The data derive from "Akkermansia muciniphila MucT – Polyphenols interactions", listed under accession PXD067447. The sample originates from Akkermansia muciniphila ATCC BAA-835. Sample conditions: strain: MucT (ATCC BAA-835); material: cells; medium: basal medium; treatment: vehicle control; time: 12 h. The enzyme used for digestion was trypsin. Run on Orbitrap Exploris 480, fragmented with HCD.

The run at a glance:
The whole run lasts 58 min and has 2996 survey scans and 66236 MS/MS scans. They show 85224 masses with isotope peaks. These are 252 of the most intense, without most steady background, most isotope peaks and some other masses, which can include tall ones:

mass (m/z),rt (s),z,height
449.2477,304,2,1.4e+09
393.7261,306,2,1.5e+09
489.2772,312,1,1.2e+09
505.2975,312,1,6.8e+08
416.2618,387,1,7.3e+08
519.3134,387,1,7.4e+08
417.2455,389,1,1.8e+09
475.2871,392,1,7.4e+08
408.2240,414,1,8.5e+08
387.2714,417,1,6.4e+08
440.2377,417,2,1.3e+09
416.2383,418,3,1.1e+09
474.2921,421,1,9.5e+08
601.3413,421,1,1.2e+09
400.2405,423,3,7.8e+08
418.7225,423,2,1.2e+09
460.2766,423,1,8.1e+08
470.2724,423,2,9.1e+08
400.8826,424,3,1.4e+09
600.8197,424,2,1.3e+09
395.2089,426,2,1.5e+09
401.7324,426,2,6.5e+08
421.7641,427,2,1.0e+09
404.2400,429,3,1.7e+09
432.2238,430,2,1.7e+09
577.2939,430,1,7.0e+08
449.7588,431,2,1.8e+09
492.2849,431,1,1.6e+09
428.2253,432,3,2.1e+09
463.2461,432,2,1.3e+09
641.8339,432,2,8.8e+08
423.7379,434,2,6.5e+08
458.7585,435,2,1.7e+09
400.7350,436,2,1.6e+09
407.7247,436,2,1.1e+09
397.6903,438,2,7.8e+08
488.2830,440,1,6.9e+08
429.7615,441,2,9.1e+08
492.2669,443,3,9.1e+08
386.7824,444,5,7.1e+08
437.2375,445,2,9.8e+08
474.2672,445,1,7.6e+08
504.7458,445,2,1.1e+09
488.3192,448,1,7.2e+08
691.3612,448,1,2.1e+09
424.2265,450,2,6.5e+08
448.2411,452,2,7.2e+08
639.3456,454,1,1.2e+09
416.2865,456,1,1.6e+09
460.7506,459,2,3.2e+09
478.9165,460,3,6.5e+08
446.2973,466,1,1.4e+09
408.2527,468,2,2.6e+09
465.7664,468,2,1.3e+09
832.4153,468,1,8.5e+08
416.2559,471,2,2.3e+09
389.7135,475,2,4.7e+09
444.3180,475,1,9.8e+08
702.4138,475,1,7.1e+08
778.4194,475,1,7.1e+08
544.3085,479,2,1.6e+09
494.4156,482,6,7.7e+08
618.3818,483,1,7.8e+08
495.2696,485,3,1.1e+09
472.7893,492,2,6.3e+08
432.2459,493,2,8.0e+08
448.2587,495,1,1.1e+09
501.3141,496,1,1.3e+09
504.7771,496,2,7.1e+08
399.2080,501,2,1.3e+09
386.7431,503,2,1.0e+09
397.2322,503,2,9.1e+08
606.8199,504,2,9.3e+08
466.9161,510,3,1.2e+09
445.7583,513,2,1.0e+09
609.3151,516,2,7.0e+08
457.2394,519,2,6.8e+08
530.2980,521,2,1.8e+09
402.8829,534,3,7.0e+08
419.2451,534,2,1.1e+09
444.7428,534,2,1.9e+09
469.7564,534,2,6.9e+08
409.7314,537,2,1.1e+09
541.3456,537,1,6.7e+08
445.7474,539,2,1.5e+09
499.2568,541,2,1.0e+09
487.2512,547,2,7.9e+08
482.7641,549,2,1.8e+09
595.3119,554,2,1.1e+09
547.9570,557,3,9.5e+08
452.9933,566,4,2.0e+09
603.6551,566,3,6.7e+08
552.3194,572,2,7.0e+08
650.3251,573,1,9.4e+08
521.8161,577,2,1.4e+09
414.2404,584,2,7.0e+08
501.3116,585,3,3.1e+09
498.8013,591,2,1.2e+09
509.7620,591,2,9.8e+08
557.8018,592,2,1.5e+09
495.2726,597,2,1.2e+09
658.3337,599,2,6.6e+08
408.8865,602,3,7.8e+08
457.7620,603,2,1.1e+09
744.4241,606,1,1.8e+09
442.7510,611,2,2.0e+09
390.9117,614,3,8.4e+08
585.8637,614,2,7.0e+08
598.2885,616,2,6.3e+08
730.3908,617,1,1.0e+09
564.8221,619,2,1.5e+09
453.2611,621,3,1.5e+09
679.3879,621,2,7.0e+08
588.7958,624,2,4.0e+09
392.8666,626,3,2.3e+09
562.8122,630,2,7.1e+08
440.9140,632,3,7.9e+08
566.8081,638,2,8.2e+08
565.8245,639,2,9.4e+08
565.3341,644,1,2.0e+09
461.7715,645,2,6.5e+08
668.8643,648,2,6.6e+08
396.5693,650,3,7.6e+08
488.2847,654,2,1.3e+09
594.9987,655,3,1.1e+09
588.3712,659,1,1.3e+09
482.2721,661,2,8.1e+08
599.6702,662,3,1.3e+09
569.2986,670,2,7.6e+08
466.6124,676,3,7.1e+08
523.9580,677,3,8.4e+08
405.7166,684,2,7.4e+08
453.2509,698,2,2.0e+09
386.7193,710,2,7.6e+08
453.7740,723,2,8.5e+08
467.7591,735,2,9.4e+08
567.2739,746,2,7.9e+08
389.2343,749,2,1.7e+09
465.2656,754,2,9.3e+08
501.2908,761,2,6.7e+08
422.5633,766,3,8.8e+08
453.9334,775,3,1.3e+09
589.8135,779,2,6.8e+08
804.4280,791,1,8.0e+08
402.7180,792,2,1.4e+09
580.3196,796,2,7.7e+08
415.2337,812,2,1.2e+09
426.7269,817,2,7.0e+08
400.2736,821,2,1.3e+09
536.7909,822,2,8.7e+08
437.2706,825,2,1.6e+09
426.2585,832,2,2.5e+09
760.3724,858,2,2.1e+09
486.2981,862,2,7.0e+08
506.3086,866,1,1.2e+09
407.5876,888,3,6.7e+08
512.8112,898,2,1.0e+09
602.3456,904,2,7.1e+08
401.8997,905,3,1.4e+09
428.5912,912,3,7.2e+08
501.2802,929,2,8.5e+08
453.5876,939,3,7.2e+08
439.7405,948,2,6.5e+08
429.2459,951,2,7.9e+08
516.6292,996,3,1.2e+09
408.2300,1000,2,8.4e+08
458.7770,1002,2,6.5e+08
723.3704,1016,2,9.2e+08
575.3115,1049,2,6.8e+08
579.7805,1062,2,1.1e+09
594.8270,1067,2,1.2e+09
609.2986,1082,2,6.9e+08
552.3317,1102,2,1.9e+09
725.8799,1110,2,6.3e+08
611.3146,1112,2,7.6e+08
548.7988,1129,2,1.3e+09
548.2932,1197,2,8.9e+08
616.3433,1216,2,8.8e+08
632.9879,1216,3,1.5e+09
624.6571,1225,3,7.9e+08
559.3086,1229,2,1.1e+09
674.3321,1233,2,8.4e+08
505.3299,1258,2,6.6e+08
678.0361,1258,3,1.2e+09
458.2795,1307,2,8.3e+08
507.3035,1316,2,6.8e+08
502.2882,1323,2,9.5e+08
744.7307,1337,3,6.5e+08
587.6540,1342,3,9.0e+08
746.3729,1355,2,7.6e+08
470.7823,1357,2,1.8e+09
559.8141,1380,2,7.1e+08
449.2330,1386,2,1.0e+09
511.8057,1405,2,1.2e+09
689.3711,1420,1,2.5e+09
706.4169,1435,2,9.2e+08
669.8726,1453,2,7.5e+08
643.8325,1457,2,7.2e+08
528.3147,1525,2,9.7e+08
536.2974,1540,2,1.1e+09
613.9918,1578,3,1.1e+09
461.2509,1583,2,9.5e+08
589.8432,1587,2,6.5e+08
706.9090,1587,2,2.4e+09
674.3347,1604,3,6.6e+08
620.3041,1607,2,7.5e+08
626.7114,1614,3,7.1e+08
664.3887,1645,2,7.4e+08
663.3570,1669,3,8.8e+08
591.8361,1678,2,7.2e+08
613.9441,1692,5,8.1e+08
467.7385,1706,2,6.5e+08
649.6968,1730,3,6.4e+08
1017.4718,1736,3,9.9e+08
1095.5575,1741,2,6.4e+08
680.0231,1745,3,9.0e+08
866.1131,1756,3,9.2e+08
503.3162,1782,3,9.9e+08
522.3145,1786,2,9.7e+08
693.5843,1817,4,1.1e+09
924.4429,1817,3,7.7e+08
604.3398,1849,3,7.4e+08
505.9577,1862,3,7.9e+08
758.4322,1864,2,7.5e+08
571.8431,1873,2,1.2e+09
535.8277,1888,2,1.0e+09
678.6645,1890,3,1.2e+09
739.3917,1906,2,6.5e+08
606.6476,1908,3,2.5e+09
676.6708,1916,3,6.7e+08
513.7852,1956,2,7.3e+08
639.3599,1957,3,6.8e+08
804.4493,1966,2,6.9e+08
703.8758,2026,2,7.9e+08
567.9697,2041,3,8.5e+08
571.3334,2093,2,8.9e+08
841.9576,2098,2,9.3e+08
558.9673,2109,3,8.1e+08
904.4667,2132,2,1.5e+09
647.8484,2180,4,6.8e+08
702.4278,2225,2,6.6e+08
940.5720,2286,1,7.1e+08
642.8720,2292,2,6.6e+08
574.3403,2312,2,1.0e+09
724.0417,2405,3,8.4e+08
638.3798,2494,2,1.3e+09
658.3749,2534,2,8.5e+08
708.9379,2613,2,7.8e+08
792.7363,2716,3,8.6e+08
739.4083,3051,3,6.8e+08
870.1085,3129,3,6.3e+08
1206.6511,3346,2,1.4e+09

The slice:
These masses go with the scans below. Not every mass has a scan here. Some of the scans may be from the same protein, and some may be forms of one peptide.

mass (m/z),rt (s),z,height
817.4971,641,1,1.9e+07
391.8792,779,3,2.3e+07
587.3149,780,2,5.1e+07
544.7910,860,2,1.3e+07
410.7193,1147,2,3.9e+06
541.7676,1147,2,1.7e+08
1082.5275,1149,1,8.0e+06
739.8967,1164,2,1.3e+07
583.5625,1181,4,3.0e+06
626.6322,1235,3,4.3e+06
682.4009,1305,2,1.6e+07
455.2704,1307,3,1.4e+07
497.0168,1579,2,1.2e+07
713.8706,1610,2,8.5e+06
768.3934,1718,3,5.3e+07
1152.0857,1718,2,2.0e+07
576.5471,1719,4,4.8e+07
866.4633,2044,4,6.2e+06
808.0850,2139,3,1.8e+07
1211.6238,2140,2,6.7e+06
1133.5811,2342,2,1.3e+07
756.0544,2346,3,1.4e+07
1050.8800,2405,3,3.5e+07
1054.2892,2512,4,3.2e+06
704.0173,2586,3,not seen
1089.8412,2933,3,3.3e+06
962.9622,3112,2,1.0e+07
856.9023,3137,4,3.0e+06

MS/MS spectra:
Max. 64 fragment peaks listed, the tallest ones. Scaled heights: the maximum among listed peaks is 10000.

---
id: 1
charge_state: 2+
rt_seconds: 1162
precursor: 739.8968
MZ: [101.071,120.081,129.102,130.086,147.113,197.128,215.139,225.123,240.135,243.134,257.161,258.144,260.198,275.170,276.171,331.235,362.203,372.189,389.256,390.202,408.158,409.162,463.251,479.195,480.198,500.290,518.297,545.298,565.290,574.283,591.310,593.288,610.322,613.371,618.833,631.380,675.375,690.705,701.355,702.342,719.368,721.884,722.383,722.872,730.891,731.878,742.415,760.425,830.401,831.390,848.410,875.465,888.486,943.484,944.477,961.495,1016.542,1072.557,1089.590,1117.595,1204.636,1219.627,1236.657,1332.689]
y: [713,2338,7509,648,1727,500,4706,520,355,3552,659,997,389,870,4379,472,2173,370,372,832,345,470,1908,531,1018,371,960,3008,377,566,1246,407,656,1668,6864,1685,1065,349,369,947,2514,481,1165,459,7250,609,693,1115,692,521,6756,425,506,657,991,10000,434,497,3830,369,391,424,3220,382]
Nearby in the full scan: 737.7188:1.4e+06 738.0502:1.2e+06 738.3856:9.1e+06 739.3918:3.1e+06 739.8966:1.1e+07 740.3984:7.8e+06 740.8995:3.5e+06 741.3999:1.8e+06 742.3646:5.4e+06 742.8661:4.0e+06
Candidates, best first:
  EIFKLEQQTSQK (almost certain, 99%)
Explained peaks:
imm. Q	101.07
imm. F	120.08
y_1-H2O	129.10
y_1-NH3	130.09
y_1	147.11
a_2	215.14
b_2-H2O	225.12
b_2	243.13
y_2-H2O	257.16
y_2-NH3	258.14
y_2	275.17
int. FK	276.17
y_3	362.20
b_3-H2O	372.19
int. IFK	389.26
b_3	390.20
y_4	463.25
b_4-H2O	500.29
b_4	518.30
y_9^2	545.30
y_5-NH3	574.28
y_5	591.31
y_10-NH3^2	610.32
b_5-H2O	613.37
y_10^2	618.83
b_5	631.38
y_11^2	675.38
y_6-H2O	701.36
y_6-NH3	702.34
y_6	719.37
precursor-H2O^2	730.89
b_6-H2O	742.42
b_6	760.43
y_7-H2O	830.40
y_7-NH3	831.39
y_7	848.41
b_7	888.49
y_8-H2O	943.48
y_8-NH3	944.48
y_8	961.50
b_8	1016.54
y_9-NH3	1072.56
y_9	1089.59
b_9	1117.60
y_10-NH3	1219.63
y_10	1236.66
b_11	1332.69

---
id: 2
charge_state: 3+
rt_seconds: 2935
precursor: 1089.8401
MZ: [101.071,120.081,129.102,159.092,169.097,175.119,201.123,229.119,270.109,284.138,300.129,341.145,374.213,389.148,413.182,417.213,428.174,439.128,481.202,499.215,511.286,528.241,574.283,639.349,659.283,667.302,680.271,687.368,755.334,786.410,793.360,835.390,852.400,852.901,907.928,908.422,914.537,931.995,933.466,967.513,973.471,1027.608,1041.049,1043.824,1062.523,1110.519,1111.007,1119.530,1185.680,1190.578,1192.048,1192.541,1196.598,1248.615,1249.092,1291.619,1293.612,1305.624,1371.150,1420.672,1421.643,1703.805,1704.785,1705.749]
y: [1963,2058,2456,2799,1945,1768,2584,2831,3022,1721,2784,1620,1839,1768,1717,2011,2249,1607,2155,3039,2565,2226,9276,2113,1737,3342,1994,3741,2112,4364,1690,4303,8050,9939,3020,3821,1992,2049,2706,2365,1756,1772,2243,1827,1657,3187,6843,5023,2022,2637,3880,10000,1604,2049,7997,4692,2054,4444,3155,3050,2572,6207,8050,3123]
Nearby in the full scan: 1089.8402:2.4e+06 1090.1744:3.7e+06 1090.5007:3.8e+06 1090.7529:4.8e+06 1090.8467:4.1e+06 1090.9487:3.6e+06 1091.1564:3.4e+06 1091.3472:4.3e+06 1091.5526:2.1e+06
Candidates, best first:
  VENGQMLLYGCDIQPWETAGEFFQHQAR (almost certain, 99%)
Explained peaks:
imm. Q	101.07
imm. F	120.08
imm. W	159.09
y_1	175.12
a_2	201.12
b_2	229.12
int. NGQ	300.13
y_3	374.21
int. GCDI	389.15
int. PWE	413.18
int. YGCD	439.13
b_5	528.24
b_6	659.28
b_7-NH3	755.33
y_6	786.41
y_14^2	852.40
y_14^2 iso1	852.90
y_15-NH3^2	907.93
y_15-NH3^2 iso1	908.42
y_7	933.47
y_8	1062.52
y_19^2	1110.52
y_9	1119.53
y_10	1190.58
y_20^2	1192.05
y_20^2 iso1	1192.54
y_11	1291.62
y_12	1420.67
y_14	1703.81

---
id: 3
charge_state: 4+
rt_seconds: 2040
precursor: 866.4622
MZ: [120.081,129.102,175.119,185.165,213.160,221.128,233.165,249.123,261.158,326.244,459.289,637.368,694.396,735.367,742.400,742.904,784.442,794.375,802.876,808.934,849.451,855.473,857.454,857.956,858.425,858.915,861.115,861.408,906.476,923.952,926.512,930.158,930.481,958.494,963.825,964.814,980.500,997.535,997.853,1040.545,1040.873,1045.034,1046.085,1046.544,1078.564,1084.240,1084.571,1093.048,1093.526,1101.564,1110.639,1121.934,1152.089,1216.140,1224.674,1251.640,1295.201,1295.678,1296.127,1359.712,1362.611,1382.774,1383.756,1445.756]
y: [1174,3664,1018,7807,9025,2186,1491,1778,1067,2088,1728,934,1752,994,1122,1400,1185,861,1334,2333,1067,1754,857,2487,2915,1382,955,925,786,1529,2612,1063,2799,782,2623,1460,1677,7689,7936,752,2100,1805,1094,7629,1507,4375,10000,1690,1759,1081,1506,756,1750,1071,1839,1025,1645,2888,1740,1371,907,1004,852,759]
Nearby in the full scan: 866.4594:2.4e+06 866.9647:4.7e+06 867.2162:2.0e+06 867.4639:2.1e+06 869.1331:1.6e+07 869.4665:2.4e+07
Candidates, best first:
  VLIFTTAQSAKTLELDDNDNLQDTFIPKRR (almost certain, 99%)
Explained peaks:
imm. F	120.08
y_1	175.12
a_2	185.17
b_2	213.16
int. FT-CO	221.13
int. IF-CO	233.17
int. FT	249.12
int. IF	261.16
b_3	326.24
y_7^2	459.29
y_10^2	637.37
y_11^2	694.40
y_12-H2O^2	742.90
y_13^2	808.93
y_14-H2O^2	857.45
b_16-NH3^2	857.96
y_23^3	906.48
y_15^2	923.95
y_24^3	930.16
y_25^3	963.83
y_16^2	980.50
y_17^2	1045.03
y_27^3	1046.54
y_28^3	1084.24
y_28^3 iso1	1084.57
y_18-NH3^2	1093.05
y_18^2	1101.56
y_29^3	1121.93
b_21^2	1152.09
b_22^2	1216.14
y_21^2	1251.64

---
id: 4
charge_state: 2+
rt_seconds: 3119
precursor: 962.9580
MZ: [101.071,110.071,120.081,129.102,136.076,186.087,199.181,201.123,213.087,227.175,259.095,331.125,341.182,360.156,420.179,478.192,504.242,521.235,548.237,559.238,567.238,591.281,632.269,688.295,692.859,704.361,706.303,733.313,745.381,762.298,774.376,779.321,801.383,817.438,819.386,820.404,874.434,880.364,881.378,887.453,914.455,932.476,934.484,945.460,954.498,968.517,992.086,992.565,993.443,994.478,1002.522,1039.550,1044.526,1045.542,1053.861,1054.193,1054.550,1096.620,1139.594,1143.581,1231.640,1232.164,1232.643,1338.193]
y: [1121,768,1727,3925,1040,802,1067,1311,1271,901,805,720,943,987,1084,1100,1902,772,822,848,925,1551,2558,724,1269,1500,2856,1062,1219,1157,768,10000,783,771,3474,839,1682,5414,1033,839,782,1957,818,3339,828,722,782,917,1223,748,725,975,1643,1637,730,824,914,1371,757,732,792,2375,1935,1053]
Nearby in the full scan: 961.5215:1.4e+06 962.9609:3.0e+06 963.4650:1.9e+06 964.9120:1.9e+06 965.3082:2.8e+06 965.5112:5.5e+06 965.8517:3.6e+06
Candidates, best first:
  DISDQFLILTPDFSGQE (highly likely, 90%)
Explained peaks:
imm. Q	101.07
imm. F	120.08
a_2	201.12
y_2-NH3	259.10
int. SDQ	331.13
int. PDF	360.16
y_4	420.18
int. SDQF	478.19
int. DQFL	504.24
b_5	559.24
y_5	567.24
int. PDFSGQ	632.27
b_6-H2O	688.30
b_6	706.30
y_7-NH3	762.30
y_7	779.32
b_7-H2O	801.38
b_7	819.39
y_8	880.36
b_8-H2O	914.46
b_8	932.48
y_9	993.44
b_9	1045.54

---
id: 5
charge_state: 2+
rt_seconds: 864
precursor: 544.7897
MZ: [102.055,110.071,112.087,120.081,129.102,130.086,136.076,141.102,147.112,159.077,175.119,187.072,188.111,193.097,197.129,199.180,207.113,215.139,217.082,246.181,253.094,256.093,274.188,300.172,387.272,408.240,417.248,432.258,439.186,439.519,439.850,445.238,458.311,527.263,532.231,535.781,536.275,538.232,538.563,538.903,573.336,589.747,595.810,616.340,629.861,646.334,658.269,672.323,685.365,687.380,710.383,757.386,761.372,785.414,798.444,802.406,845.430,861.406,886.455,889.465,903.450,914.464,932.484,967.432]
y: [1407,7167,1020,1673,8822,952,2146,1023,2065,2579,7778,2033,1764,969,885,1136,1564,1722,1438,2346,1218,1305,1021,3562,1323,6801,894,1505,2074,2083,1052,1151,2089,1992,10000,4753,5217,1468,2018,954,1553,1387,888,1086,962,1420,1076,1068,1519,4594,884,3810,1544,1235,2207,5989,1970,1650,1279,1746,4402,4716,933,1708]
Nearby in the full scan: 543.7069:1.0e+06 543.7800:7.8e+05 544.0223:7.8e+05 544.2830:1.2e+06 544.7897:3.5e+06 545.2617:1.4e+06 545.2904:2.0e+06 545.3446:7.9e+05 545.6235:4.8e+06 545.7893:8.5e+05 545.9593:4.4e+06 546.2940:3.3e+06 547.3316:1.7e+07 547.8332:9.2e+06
Candidates, best first:
  GSELRELER (highly likely, 90%)
Explained peaks:
imm. E	102.06
imm. R-NH3	112.09
y_1	175.12
b_3-H2O	256.09
y_6^2	408.24
y_3	417.25
precursor-H2O^2	535.78
precursor-NH3^2	536.28
b_6	672.32
y_5-NH3	685.37
b_7	785.41
y_6-NH3	798.44
b_8	914.46

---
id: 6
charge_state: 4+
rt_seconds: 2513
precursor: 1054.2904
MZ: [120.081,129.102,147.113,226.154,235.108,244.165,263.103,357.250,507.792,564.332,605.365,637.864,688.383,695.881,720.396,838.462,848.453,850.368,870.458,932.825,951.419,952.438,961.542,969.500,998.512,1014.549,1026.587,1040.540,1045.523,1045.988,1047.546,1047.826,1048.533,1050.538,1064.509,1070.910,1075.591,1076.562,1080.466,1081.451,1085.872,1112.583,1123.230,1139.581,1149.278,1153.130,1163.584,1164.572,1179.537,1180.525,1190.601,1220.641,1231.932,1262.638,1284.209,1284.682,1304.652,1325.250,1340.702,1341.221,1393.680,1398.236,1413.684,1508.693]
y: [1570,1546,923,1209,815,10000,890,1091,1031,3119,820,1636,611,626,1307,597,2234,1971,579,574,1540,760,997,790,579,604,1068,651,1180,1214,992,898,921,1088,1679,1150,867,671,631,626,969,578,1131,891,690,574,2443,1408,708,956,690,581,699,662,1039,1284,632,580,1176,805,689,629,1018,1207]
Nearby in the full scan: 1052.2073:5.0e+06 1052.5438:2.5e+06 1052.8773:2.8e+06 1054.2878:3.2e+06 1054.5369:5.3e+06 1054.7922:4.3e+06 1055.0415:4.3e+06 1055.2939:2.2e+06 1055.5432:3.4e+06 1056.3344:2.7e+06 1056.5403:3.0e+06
Candidates, best first:
  FDPESFRGKVLIFTTAQSAKTLELDDNDNLQDTFIPK (almost certain, 99%)
Explained peaks:
imm. F	120.08
y_1-H2O	129.10
y_1	147.11
y_2-H2O	226.15
a_2	235.11
y_2	244.17
b_2	263.10
y_3	357.25
y_5	605.37
y_6	720.40
y_7	848.45
y_8	961.54
b_17^2	969.50
b_19^2	1048.53
b_9	1064.51
y_9	1075.59
b_20^2	1112.58
b_10	1163.58
y_10	1190.60
y_11	1304.65
b_24^2	1340.70
b_25^2	1398.24

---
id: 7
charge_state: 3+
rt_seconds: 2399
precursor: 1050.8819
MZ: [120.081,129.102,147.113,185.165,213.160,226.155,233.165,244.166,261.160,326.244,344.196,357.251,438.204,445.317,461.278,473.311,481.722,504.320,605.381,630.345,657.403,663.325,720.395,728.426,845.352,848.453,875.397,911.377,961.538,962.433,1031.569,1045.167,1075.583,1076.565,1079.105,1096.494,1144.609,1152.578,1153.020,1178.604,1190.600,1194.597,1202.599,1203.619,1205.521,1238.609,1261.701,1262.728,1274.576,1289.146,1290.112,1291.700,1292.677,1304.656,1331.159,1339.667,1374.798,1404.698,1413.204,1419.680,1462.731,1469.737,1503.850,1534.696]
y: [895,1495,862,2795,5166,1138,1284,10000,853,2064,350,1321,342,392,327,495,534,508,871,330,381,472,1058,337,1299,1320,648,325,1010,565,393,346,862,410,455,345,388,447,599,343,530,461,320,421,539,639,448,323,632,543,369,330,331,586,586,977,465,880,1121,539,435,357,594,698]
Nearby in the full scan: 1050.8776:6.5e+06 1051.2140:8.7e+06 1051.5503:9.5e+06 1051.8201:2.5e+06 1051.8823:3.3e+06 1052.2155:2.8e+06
Compared with scan 6, this peptide measures about 1063.51 Da lighter. Recurring here: scan 6's y_1, y_2, y_3, y_6, y_7, y_9, y_10 and y_11.
Candidates, best first:
  VLIFTTAQSAKTLELDDNDNLQDTFIPK (almost certain, 99%)
Explained peaks:
imm. F	120.08
y_1-H2O	129.10
y_1	147.11
a_2	185.17
b_2	213.16
y_2-H2O	226.16
int. IF-CO	233.17
y_2	244.17
int. IF	261.16
b_3	326.24
y_3	357.25
a_4	445.32
b_4	473.31
y_4	504.32
b_6-H2O	657.40
y_6	720.40
b_7-H2O	728.43
y_7	848.45
b_9	961.54
y_9	1075.58
y_10	1190.60
y_21-NH3^2	1194.60
y_22^2	1238.61
b_12	1261.70
y_23^2	1289.15
y_11	1304.66
y_24-NH3^2	1331.16
y_24^2	1339.67
b_13	1374.80
y_25-NH3^2	1404.70
y_25^2	1413.20
y_12	1419.68
y_26^2	1469.74
b_14	1503.85
y_13	1534.70

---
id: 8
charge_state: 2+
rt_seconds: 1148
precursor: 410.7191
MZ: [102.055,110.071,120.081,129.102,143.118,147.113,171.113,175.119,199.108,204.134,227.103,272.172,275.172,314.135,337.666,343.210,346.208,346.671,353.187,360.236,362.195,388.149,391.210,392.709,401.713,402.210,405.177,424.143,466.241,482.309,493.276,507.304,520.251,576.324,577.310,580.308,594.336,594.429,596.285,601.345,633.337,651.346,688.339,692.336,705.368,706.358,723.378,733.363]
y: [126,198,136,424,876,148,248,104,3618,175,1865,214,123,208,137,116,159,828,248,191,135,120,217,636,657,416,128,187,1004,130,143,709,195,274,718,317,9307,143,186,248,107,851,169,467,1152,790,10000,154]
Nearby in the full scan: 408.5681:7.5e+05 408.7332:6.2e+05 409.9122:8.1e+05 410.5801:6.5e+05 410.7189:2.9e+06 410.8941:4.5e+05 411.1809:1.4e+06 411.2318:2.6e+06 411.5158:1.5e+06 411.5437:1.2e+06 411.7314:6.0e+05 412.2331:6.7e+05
Candidates, best first:
  PESFRGK (almost certain, 99%)
Explained peaks:
imm. E	102.06
imm. F	120.08
y_1-H2O	129.10
y_1	147.11
a_2	199.11
y_2	204.13
b_2	227.10
b_3	314.14
b_6^2	337.67
y_3-NH3	343.21
y_6-H2O^2	353.19
y_3	360.24
y_6^2	362.20
int. SFR	391.21
precursor-H2O^2	401.71
precursor-NH3^2	402.21
y_4	507.30
int. ESFR	520.25
y_5-H2O	576.32
y_5-NH3	577.31
y_5	594.34
y_6-H2O	705.37
y_6-NH3	706.36
y_6	723.38

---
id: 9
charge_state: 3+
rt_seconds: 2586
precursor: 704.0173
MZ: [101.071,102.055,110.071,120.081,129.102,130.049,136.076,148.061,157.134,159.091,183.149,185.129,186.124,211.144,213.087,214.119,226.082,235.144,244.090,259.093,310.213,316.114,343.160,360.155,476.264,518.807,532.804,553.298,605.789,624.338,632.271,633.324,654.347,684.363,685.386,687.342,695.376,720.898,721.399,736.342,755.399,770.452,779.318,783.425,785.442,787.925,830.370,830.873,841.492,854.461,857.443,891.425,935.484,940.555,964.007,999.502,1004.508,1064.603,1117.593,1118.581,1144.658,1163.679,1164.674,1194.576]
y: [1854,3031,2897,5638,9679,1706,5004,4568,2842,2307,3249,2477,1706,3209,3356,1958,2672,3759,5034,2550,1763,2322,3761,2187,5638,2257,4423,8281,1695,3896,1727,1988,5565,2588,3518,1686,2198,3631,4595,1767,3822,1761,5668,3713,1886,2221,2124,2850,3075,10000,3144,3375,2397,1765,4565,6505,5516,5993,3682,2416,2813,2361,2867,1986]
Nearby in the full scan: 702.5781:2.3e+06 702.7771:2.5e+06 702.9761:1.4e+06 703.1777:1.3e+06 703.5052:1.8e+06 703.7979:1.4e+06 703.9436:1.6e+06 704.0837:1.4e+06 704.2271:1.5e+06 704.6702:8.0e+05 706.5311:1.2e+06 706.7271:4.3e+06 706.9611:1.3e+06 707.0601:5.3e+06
Compared with scan 4, this peptide measures about 185.13 Da heavier. Shared peaks include that scan's y_7. Shifted by that mass: that scan's b_6 to 891.43 (b_8 here), b_7 to 1004.51 (b_9 here), b_8 to 1117.59 (b_10 here).
Candidates, best first:
  GKDISDQFLILTPDFSGQE (highly likely, 90%)
Explained peaks:
imm. Q	101.07
imm. E	102.06
imm. F	120.08
y_1-H2O	130.05
y_1	148.06
b_2	186.12
y_2-NH3	259.09
y_3-NH3	316.11
y_7	779.32
b_8	891.43
b_9	1004.51
b_10	1117.59

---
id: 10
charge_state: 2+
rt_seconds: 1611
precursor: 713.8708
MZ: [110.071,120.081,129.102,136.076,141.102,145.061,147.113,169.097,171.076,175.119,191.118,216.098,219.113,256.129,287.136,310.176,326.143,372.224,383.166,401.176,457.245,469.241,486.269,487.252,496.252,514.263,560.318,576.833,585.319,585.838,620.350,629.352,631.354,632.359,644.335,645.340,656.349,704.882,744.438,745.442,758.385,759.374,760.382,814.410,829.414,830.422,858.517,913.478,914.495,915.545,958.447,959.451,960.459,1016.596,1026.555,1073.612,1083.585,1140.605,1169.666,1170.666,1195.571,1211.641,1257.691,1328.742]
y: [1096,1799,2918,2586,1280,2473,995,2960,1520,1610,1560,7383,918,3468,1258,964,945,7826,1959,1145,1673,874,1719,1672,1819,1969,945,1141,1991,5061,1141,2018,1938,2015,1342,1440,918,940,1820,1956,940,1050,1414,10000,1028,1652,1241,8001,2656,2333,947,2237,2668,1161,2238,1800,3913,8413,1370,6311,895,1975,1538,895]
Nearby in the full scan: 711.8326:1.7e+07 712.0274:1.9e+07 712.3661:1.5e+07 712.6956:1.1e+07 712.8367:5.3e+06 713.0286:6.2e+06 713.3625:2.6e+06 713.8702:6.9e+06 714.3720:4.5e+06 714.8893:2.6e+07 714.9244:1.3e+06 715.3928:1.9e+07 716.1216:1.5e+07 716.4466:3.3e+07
Candidates, best first:
  SGAAGGLVTGAQFYK (almost certain, 99%)
Explained peaks:
imm. F	120.08
y_1-H2O	129.10
imm. Y	136.08
b_2	145.06
y_1	147.11
b_3	216.10
b_4	287.14
y_2	310.18
b_5-H2O	326.14
b_6-H2O	383.17
b_6	401.18
y_3	457.25
a_7	486.27
b_7-H2O	496.25
b_7	514.26
y_7	814.41
y_8	913.48
y_9	1026.56
y_10	1083.59
y_11	1140.61
y_12	1211.64

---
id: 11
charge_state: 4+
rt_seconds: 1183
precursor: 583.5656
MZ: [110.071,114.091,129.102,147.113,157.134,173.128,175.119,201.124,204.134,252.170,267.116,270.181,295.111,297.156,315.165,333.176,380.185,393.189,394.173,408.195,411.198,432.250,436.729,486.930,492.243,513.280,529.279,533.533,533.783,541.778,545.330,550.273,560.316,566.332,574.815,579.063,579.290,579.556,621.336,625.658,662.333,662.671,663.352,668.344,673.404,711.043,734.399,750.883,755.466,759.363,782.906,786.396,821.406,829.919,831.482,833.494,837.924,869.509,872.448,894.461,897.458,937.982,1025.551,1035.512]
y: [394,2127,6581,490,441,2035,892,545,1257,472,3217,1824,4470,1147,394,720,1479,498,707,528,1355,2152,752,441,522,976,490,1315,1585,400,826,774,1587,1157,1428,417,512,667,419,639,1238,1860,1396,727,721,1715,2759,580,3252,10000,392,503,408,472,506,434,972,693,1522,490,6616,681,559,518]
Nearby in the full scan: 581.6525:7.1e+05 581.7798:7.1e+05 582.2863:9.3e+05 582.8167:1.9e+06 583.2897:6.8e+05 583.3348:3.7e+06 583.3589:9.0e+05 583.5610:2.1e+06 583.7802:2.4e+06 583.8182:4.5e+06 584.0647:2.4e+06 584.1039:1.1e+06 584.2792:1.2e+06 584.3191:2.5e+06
Candidates, best first:
  SLKQSLSEERDLNASLQKER (almost certain, 99%)
Explained peaks:
a_2	173.13
y_1	175.12
b_2	201.12
y_3	432.25
y_12^3	486.93
y_18^4	533.53
y_18^4 iso1	533.78
y_4	560.32
precursor-H2O^4	579.06
y_16^3	625.66
y_17^3	668.34
y_5	673.40
y_18^3	711.04
b_13^2	750.88
b_14^2	786.40
b_15-NH3^2	821.41
b_15^2	829.92
y_7	831.48
y_14^2	837.92
y_15^2	894.46
y_16^2	937.98
Probable second peptide in the scan: MYIPTQEER, charge 2, m/z 583.78; its peaks: b_2 295.11, b_3 408.20, y_6 759.36, y_7 872.45, y_8 1035.51

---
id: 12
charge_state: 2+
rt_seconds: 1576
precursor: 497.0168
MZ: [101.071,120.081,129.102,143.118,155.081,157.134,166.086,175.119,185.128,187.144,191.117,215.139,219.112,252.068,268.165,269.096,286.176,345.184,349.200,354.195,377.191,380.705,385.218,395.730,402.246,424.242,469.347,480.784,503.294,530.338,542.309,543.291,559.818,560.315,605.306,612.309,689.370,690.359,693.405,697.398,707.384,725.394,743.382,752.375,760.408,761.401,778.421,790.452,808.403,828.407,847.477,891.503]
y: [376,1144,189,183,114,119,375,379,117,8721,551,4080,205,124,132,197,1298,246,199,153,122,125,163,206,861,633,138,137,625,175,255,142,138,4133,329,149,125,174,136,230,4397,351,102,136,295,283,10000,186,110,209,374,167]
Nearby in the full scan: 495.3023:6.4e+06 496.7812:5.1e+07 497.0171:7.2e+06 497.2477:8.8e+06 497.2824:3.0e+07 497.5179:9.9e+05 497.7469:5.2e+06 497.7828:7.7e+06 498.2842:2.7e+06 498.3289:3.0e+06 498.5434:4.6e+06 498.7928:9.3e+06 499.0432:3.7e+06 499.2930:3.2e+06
Candidates, best first: no confident match
Part of the spectrum fits: TLAFGTGGLR, charge 2, m/z 496.78; its peaks: y_1 175.12, b_2 215.14, b_3 286.18, y_4 402.25, y_5 503.29, y_6 560.32, y_7 707.38, y_8 778.42, y_9 891.50

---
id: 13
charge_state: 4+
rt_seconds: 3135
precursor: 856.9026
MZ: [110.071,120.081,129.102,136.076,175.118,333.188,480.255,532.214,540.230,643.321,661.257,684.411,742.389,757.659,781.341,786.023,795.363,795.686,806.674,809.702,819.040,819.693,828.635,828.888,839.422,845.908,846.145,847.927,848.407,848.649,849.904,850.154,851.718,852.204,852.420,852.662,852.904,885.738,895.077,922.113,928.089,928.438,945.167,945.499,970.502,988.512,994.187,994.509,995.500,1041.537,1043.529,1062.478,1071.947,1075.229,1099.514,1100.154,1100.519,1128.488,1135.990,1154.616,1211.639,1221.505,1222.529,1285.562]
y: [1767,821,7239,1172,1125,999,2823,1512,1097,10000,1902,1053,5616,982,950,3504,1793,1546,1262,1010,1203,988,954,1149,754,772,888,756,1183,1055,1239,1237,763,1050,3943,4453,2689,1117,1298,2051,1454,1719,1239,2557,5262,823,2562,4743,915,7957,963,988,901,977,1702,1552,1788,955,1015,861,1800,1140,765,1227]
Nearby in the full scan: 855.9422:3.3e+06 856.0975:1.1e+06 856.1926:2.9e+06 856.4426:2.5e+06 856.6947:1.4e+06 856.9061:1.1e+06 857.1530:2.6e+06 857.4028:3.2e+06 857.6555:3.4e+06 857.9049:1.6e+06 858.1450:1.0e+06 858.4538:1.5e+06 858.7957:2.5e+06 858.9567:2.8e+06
Candidates, best first: unknown

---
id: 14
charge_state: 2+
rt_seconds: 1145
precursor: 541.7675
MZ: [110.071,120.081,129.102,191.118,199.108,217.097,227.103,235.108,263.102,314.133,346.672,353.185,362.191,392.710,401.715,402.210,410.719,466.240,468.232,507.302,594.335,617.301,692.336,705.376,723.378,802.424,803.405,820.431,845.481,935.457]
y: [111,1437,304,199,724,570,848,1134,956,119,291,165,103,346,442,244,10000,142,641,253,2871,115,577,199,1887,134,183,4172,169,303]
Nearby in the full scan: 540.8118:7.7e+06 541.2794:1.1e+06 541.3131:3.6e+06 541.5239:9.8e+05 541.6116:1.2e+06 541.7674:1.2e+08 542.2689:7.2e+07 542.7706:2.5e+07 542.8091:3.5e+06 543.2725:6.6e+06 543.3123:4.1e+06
Against scan 8, this peptide measures about 262.10 Da heavier. The two peak together, so the shorter may have broken off the longer in the ion source. The peaks in common include scan 8's y_4, y_5, y_6 and y_6^2.
Candidates, best first:
  FDPESFRGK (almost certain, 99%)
Explained peaks:
imm. F	120.08
y_1-H2O	129.10
int. PE-CO	199.11
int. PE	227.10
a_2	235.11
b_2	263.10
int. PES	314.13
y_6-H2O^2	353.19
y_6^2	362.19
y_7-H2O^2	401.72
y_7-NH3^2	402.21
y_7^2	410.72
y_8^2	468.23
y_4	507.30
y_5	594.34
int. PESFR	617.30
y_6	723.38
y_7-H2O	802.42
y_7-NH3	803.41
y_7	820.43
y_8	935.46

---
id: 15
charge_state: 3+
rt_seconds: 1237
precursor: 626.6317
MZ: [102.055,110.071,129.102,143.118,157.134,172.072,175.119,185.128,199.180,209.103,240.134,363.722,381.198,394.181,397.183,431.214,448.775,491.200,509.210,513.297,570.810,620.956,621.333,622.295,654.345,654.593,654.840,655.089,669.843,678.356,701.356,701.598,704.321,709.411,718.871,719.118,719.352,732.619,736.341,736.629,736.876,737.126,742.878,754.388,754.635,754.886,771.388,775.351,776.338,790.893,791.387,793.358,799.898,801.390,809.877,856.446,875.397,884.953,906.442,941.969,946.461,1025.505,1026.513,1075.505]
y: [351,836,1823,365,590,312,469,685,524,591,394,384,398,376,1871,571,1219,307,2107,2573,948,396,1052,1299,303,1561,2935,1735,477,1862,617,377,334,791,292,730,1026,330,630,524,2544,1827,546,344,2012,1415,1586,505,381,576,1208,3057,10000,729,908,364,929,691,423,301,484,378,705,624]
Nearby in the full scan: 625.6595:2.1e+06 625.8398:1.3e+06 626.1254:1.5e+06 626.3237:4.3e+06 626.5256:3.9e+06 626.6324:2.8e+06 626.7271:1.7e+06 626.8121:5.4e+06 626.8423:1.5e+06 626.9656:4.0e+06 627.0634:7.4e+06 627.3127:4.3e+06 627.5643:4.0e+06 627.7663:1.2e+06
Candidates, best first:
  KMGYSHVENLHRFEM (highly likely, 90%)
Explained peaks:
imm. E	102.06
imm. H	110.07
precursor-NH3^3	620.96
b_6	704.32
b_13-H2O^2	791.39
y_13^2	809.88
y_14^2	875.40
y_7	946.46
y_8	1075.51
Probable second peptide in the scan: HAGQDLNGIGGENTDEGLPVRAAGR, charge 4, m/z 626.81; its peaks: y_1 175.12, b_2 209.10, b_5 509.21, b_6 622.30, b_7 736.34, b_8 793.36, b_9 906.44

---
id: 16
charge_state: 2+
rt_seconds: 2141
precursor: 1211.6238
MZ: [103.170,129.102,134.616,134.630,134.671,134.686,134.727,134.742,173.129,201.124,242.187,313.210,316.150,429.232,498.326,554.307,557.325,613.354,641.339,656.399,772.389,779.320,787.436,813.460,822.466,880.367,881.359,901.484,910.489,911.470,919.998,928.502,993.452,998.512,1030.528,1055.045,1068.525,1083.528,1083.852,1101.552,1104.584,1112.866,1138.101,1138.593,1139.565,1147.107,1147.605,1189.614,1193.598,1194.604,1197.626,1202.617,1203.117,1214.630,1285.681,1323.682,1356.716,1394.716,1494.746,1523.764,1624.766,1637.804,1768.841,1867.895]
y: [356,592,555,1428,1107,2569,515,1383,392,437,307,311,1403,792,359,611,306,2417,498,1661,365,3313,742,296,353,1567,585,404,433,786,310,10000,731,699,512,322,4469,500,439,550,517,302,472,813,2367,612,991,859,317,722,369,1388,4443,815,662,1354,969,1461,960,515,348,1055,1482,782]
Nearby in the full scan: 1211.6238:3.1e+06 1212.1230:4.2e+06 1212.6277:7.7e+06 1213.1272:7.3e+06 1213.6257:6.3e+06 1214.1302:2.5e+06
Against scan 4, this peptide measures about 497.33 Da heavier. The peaks in common include scan 4's y_7, y_8 and y_9.
Candidates, best first:
  RRGKDISDQFLILTPDFSGQE (highly likely, 90%)
Explained peaks:
int. IS-CO	173.13
int. IS	201.12
b_2	313.21
int. DIS	316.15
b_4	498.33
b_5	613.35
y_7	779.32
b_14^2	822.47
y_8	880.37
b_8-H2O	910.49
b_8-NH3	911.47
b_16-NH3^2	920.00
b_8	928.50
y_9	993.45
b_20^2	1138.10
b_20^2 iso1	1138.59
precursor-H2O^2	1202.62
precursor-NH3^2	1203.12
y_13	1494.75

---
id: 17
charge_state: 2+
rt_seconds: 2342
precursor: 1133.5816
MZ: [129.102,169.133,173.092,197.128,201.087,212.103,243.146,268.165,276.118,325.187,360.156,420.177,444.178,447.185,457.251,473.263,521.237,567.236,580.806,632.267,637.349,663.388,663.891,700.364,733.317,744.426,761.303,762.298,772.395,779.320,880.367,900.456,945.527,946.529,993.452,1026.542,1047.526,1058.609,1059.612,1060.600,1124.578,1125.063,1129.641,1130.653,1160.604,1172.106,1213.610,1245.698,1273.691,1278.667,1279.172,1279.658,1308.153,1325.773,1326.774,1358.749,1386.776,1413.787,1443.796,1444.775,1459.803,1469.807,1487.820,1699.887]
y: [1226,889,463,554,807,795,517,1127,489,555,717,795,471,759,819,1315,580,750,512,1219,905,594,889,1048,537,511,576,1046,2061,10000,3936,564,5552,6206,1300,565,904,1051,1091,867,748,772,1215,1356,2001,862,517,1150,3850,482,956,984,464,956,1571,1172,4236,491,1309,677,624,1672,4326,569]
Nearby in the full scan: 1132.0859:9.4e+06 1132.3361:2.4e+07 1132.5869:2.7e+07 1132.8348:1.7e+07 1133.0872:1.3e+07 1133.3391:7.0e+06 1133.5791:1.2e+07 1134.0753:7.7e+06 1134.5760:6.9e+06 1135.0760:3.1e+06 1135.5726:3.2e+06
Against scan 16, the neutral mass is about 156.08 Da lighter. The peaks in common include scan 16's y_7, y_8 and y_9.
Candidates, best first:
  RGKDISDQFLILTPDFSGQE (highly likely, 90%)
Explained peaks:
y_2	276.12
int. PDF	360.16
int. PDFS	447.19
b_4	457.25
y_5	567.24
b_10^2	580.81
int. PDFSGQ	632.27
b_11^2	637.35
y_7-H2O	761.30
y_7-NH3	762.30
b_7	772.40
y_7	779.32
y_8	880.37
b_8	900.46
y_9	993.45
b_9	1047.53
precursor-NH3^2	1125.06
b_10	1160.60
a_11	1245.70
b_11	1273.69
b_12	1386.78
b_13-H2O	1469.81
b_13	1487.82
b_15	1699.89

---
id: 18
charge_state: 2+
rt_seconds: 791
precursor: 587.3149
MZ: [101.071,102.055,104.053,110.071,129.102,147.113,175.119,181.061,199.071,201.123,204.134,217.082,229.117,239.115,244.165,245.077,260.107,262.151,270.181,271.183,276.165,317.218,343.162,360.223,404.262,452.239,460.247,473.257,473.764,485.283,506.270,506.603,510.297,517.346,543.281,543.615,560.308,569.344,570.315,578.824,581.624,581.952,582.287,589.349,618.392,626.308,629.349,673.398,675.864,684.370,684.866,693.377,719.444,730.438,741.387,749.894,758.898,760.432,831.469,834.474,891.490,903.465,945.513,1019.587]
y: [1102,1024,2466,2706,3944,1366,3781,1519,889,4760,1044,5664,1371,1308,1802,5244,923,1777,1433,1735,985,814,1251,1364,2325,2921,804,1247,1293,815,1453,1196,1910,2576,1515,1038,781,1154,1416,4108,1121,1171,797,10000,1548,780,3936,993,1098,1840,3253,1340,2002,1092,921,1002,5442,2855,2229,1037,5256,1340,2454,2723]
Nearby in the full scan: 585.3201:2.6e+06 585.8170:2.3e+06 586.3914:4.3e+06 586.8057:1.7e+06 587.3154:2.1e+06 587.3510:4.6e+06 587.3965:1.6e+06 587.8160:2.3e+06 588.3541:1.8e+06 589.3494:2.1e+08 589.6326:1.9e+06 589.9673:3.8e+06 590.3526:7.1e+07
Against scan 11, this peptide measures about 1157.62 Da lighter. Shared peaks include scan 11's y_1, y_4, y_5 and y_7.
Candidates, best first:
  DLNASLQKER (almost certain, 99%)
Explained peaks:
imm. Q	101.07
imm. E	102.06
y_1	175.12
a_2	201.12
b_2	229.12
b_3	343.16
y_8^2	473.26
y_4-NH3	543.28
y_4	560.31
y_5	673.40
y_6	760.43
y_7	831.47
y_8	945.51

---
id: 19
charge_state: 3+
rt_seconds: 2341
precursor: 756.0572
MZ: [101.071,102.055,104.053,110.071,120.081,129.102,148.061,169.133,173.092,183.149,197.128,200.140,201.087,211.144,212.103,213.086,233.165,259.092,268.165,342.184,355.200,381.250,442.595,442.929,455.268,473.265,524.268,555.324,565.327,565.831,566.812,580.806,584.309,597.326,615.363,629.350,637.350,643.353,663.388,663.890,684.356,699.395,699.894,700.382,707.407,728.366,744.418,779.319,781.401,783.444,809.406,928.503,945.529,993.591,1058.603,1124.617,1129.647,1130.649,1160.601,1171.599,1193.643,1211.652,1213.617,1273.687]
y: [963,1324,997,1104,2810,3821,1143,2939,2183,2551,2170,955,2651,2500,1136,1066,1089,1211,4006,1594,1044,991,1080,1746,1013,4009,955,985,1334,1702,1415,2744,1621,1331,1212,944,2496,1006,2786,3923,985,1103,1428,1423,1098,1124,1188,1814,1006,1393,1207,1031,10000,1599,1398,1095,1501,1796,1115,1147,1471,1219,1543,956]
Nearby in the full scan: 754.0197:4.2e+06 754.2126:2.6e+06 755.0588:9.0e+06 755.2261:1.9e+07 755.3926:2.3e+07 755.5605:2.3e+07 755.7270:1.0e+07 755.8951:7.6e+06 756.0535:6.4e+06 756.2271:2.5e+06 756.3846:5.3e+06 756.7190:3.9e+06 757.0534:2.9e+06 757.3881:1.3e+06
Same neutral mass as scan 17, in a different charge state and at about the same time. Recurring here: that scan's b_10, b_10^2, b_11, b_11^2 and y_7.
Candidates, best first:
  RGKDISDQFLILTPDFSGQE (highly likely, 90%)
Explained peaks:
imm. Q	101.07
imm. E	102.06
imm. F	120.08
y_1	148.06
y_2-NH3	259.09
b_9^2	524.27
b_10^2	580.81
b_11^2	637.35
b_13^2	744.42
y_7	779.32
b_10	1160.60
b_11	1273.69

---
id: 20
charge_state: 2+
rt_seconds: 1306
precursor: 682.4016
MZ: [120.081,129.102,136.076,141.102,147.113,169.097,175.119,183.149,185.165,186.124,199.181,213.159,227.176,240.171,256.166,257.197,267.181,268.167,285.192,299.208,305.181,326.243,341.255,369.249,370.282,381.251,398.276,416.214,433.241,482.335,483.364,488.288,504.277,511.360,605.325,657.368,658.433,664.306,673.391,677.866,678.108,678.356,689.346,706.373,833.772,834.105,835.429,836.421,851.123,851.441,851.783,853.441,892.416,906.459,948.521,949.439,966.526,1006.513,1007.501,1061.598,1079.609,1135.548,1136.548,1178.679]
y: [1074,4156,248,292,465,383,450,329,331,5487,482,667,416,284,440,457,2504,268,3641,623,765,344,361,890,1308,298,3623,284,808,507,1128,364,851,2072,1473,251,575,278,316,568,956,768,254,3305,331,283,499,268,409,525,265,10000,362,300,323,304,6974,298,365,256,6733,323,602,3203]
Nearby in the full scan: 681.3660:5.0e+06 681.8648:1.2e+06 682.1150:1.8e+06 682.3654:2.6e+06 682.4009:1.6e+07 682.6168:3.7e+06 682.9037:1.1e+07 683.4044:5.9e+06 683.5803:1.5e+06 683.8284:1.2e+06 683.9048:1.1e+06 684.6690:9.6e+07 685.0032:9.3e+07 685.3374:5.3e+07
Candidates, best first:
  GKVLIFTTAQSAK (almost certain, 99%)
Explained peaks:
imm. F	120.08
y_1-H2O	129.10
y_1	147.11
b_2-NH3	169.10
int. VL-CO	185.17
b_2	186.12
int. LI-CO	199.18
int. VL	213.16
int. LI	227.18
a_3	257.20
b_3-H2O	267.18
b_3-NH3	268.17
b_3	285.19
y_3	305.18
int. VLI	326.24
int. KVL	341.26
a_4	370.28
b_4-NH3	381.25
b_4	398.28
y_4-NH3	416.21
y_4	433.24
a_5	483.36
y_5	504.28
b_5	511.36
y_6	605.33
b_6	658.43
precursor-H2O^2	673.39
y_7-NH3	689.35
y_7	706.37
y_8-H2O	835.43
y_8-NH3	836.42
y_8	853.44
y_9-H2O	948.52
y_9	966.53
y_10-H2O	1061.60
y_10	1079.61
y_11	1178.68

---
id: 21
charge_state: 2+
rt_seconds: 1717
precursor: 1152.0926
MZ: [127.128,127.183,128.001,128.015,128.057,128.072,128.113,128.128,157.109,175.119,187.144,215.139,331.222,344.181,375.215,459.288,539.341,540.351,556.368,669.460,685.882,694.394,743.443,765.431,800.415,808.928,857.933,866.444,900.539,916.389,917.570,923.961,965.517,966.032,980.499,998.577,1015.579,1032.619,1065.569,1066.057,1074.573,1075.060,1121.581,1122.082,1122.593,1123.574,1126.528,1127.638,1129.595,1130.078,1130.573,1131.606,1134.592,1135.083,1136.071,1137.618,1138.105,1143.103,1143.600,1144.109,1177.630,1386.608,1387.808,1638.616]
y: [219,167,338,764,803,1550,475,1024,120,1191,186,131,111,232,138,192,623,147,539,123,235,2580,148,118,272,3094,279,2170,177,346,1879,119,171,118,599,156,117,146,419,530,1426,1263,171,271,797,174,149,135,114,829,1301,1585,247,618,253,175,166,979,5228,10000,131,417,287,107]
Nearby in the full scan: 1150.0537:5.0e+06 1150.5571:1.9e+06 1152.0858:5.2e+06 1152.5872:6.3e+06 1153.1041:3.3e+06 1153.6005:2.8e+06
Compared with scan 3, this peptide measures about 1159.65 Da lighter. Shared peaks include that scan's y_1, y_11^2, y_13^2, y_15^2 and y_16^2.
Candidates, best first:
  TLELDDNDNLQDTFIPKRR (highly likely, 90%)
Explained peaks:
y_1-H2O	157.11
y_1	175.12
a_2	187.14
b_2	215.14
y_2	331.22
b_3	344.18
y_4-NH3	539.34
y_4	556.37
y_5	669.46
y_11-NH3^2	685.88
y_11^2	694.39
y_13-NH3^2	800.42
y_13^2	808.93
y_14-NH3^2	857.93
y_14^2	866.44
y_7-NH3	900.54
b_8	916.39
y_7	917.57
y_15^2	923.96
y_16^2	980.50
y_8-NH3	1015.58
b_12	1386.61

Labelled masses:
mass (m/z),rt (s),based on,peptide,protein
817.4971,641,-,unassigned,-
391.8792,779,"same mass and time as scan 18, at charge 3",DLNASLQKER,Uncharacterized protein (B2UPP5)
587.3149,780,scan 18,DLNASLQKER,Uncharacterized protein (B2UPP5)
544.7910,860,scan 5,GSELRELER,Uncharacterized protein (B2UPP5)
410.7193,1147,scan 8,PESFRGK,Prepilin-type N-terminal cleavage/methylation domain-containing protein (B2UNC1)
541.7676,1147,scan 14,FDPESFRGK,Prepilin-type N-terminal cleavage/methylation domain-containing protein (B2UNC1)
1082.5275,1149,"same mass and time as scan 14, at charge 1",FDPESFRGK,Prepilin-type N-terminal cleavage/methylation domain-containing protein (B2UNC1)
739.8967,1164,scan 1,EIFKLEQQTSQK,smpB
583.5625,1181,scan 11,SLKQSLSEERDLNASLQKER,Uncharacterized protein (B2UPP5)
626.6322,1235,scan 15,KMGYSHVENLHRFEM,Rhodanese domain protein (B2ULB9)
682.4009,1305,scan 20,GKVLIFTTAQSAK,Prepilin-type N-terminal cleavage/methylation domain-containing protein (B2UNC1)
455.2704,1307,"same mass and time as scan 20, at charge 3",GKVLIFTTAQSAK,Prepilin-type N-terminal cleavage/methylation domain-containing protein (B2UNC1)
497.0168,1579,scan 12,unassigned,-
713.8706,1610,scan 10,SGAAGGLVTGAQFYK,Uncharacterized protein (B2UPP5)
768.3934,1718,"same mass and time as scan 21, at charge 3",TLELDDNDNLQDTFIPKRR,Prepilin-type N-terminal cleavage/methylation domain-containing protein (B2UNC1)
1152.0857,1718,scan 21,TLELDDNDNLQDTFIPKRR,Prepilin-type N-terminal cleavage/methylation domain-containing protein (B2UNC1)
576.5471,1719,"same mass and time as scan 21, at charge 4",TLELDDNDNLQDTFIPKRR,Prepilin-type N-terminal cleavage/methylation domain-containing protein (B2UNC1)
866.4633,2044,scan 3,VLIFTTAQSAKTLELDDNDNLQDTFIPKRR,Prepilin-type N-terminal cleavage/methylation domain-containing protein (B2UNC1)
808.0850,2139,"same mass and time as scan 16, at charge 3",RRGKDISDQFLILTPDFSGQE,Prepilin-type N-terminal cleavage/methylation domain-containing protein (B2UNC1)
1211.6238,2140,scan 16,RRGKDISDQFLILTPDFSGQE,Prepilin-type N-terminal cleavage/methylation domain-containing protein (B2UNC1)
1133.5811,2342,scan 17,RGKDISDQFLILTPDFSGQE,Prepilin-type N-terminal cleavage/methylation domain-containing protein (B2UNC1)
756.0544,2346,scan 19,RGKDISDQFLILTPDFSGQE,Prepilin-type N-terminal cleavage/methylation domain-containing protein (B2UNC1)
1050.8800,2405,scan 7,VLIFTTAQSAKTLELDDNDNLQDTFIPK,Prepilin-type N-terminal cleavage/methylation domain-containing protein (B2UNC1)
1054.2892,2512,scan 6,FDPESFRGKVLIFTTAQSAKTLELDDNDNLQDTFIPK,Prepilin-type N-terminal cleavage/methylation domain-containing protein (B2UNC1)
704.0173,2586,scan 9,GKDISDQFLILTPDFSGQE,Prepilin-type N-terminal cleavage/methylation domain-containing protein (B2UNC1)
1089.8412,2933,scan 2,VENGQMLLYGCDIQPWETAGEFFQHQAR,smpB
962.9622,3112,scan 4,DISDQFLILTPDFSGQE,Prepilin-type N-terminal cleavage/methylation domain-containing protein (B2UNC1)
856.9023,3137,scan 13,unassigned,-

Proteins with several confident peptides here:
- Scans 1 and 2: 2 peptides of SsrA-binding protein (smpB, B2ULK9). These scans cover residues 49-76 and 87-98 of its 152 residues.
- Scans 3, 4, 6, 7, 8, 9, 14, 16, 17, 19, 20 and 21: 11 peptides of Prepilin-type N-terminal cleavage/methylation domain-containing protein (Amuc_0394, B2UNC1). These scans cover residues 195-252 of its 252 residues.
- Scans 5, 10, 11 and 18: 4 peptides of Uncharacterized protein (Amuc_2114, B2UPP5). These scans cover residues 65-84, 191-205 and 229-237 of its 259 residues.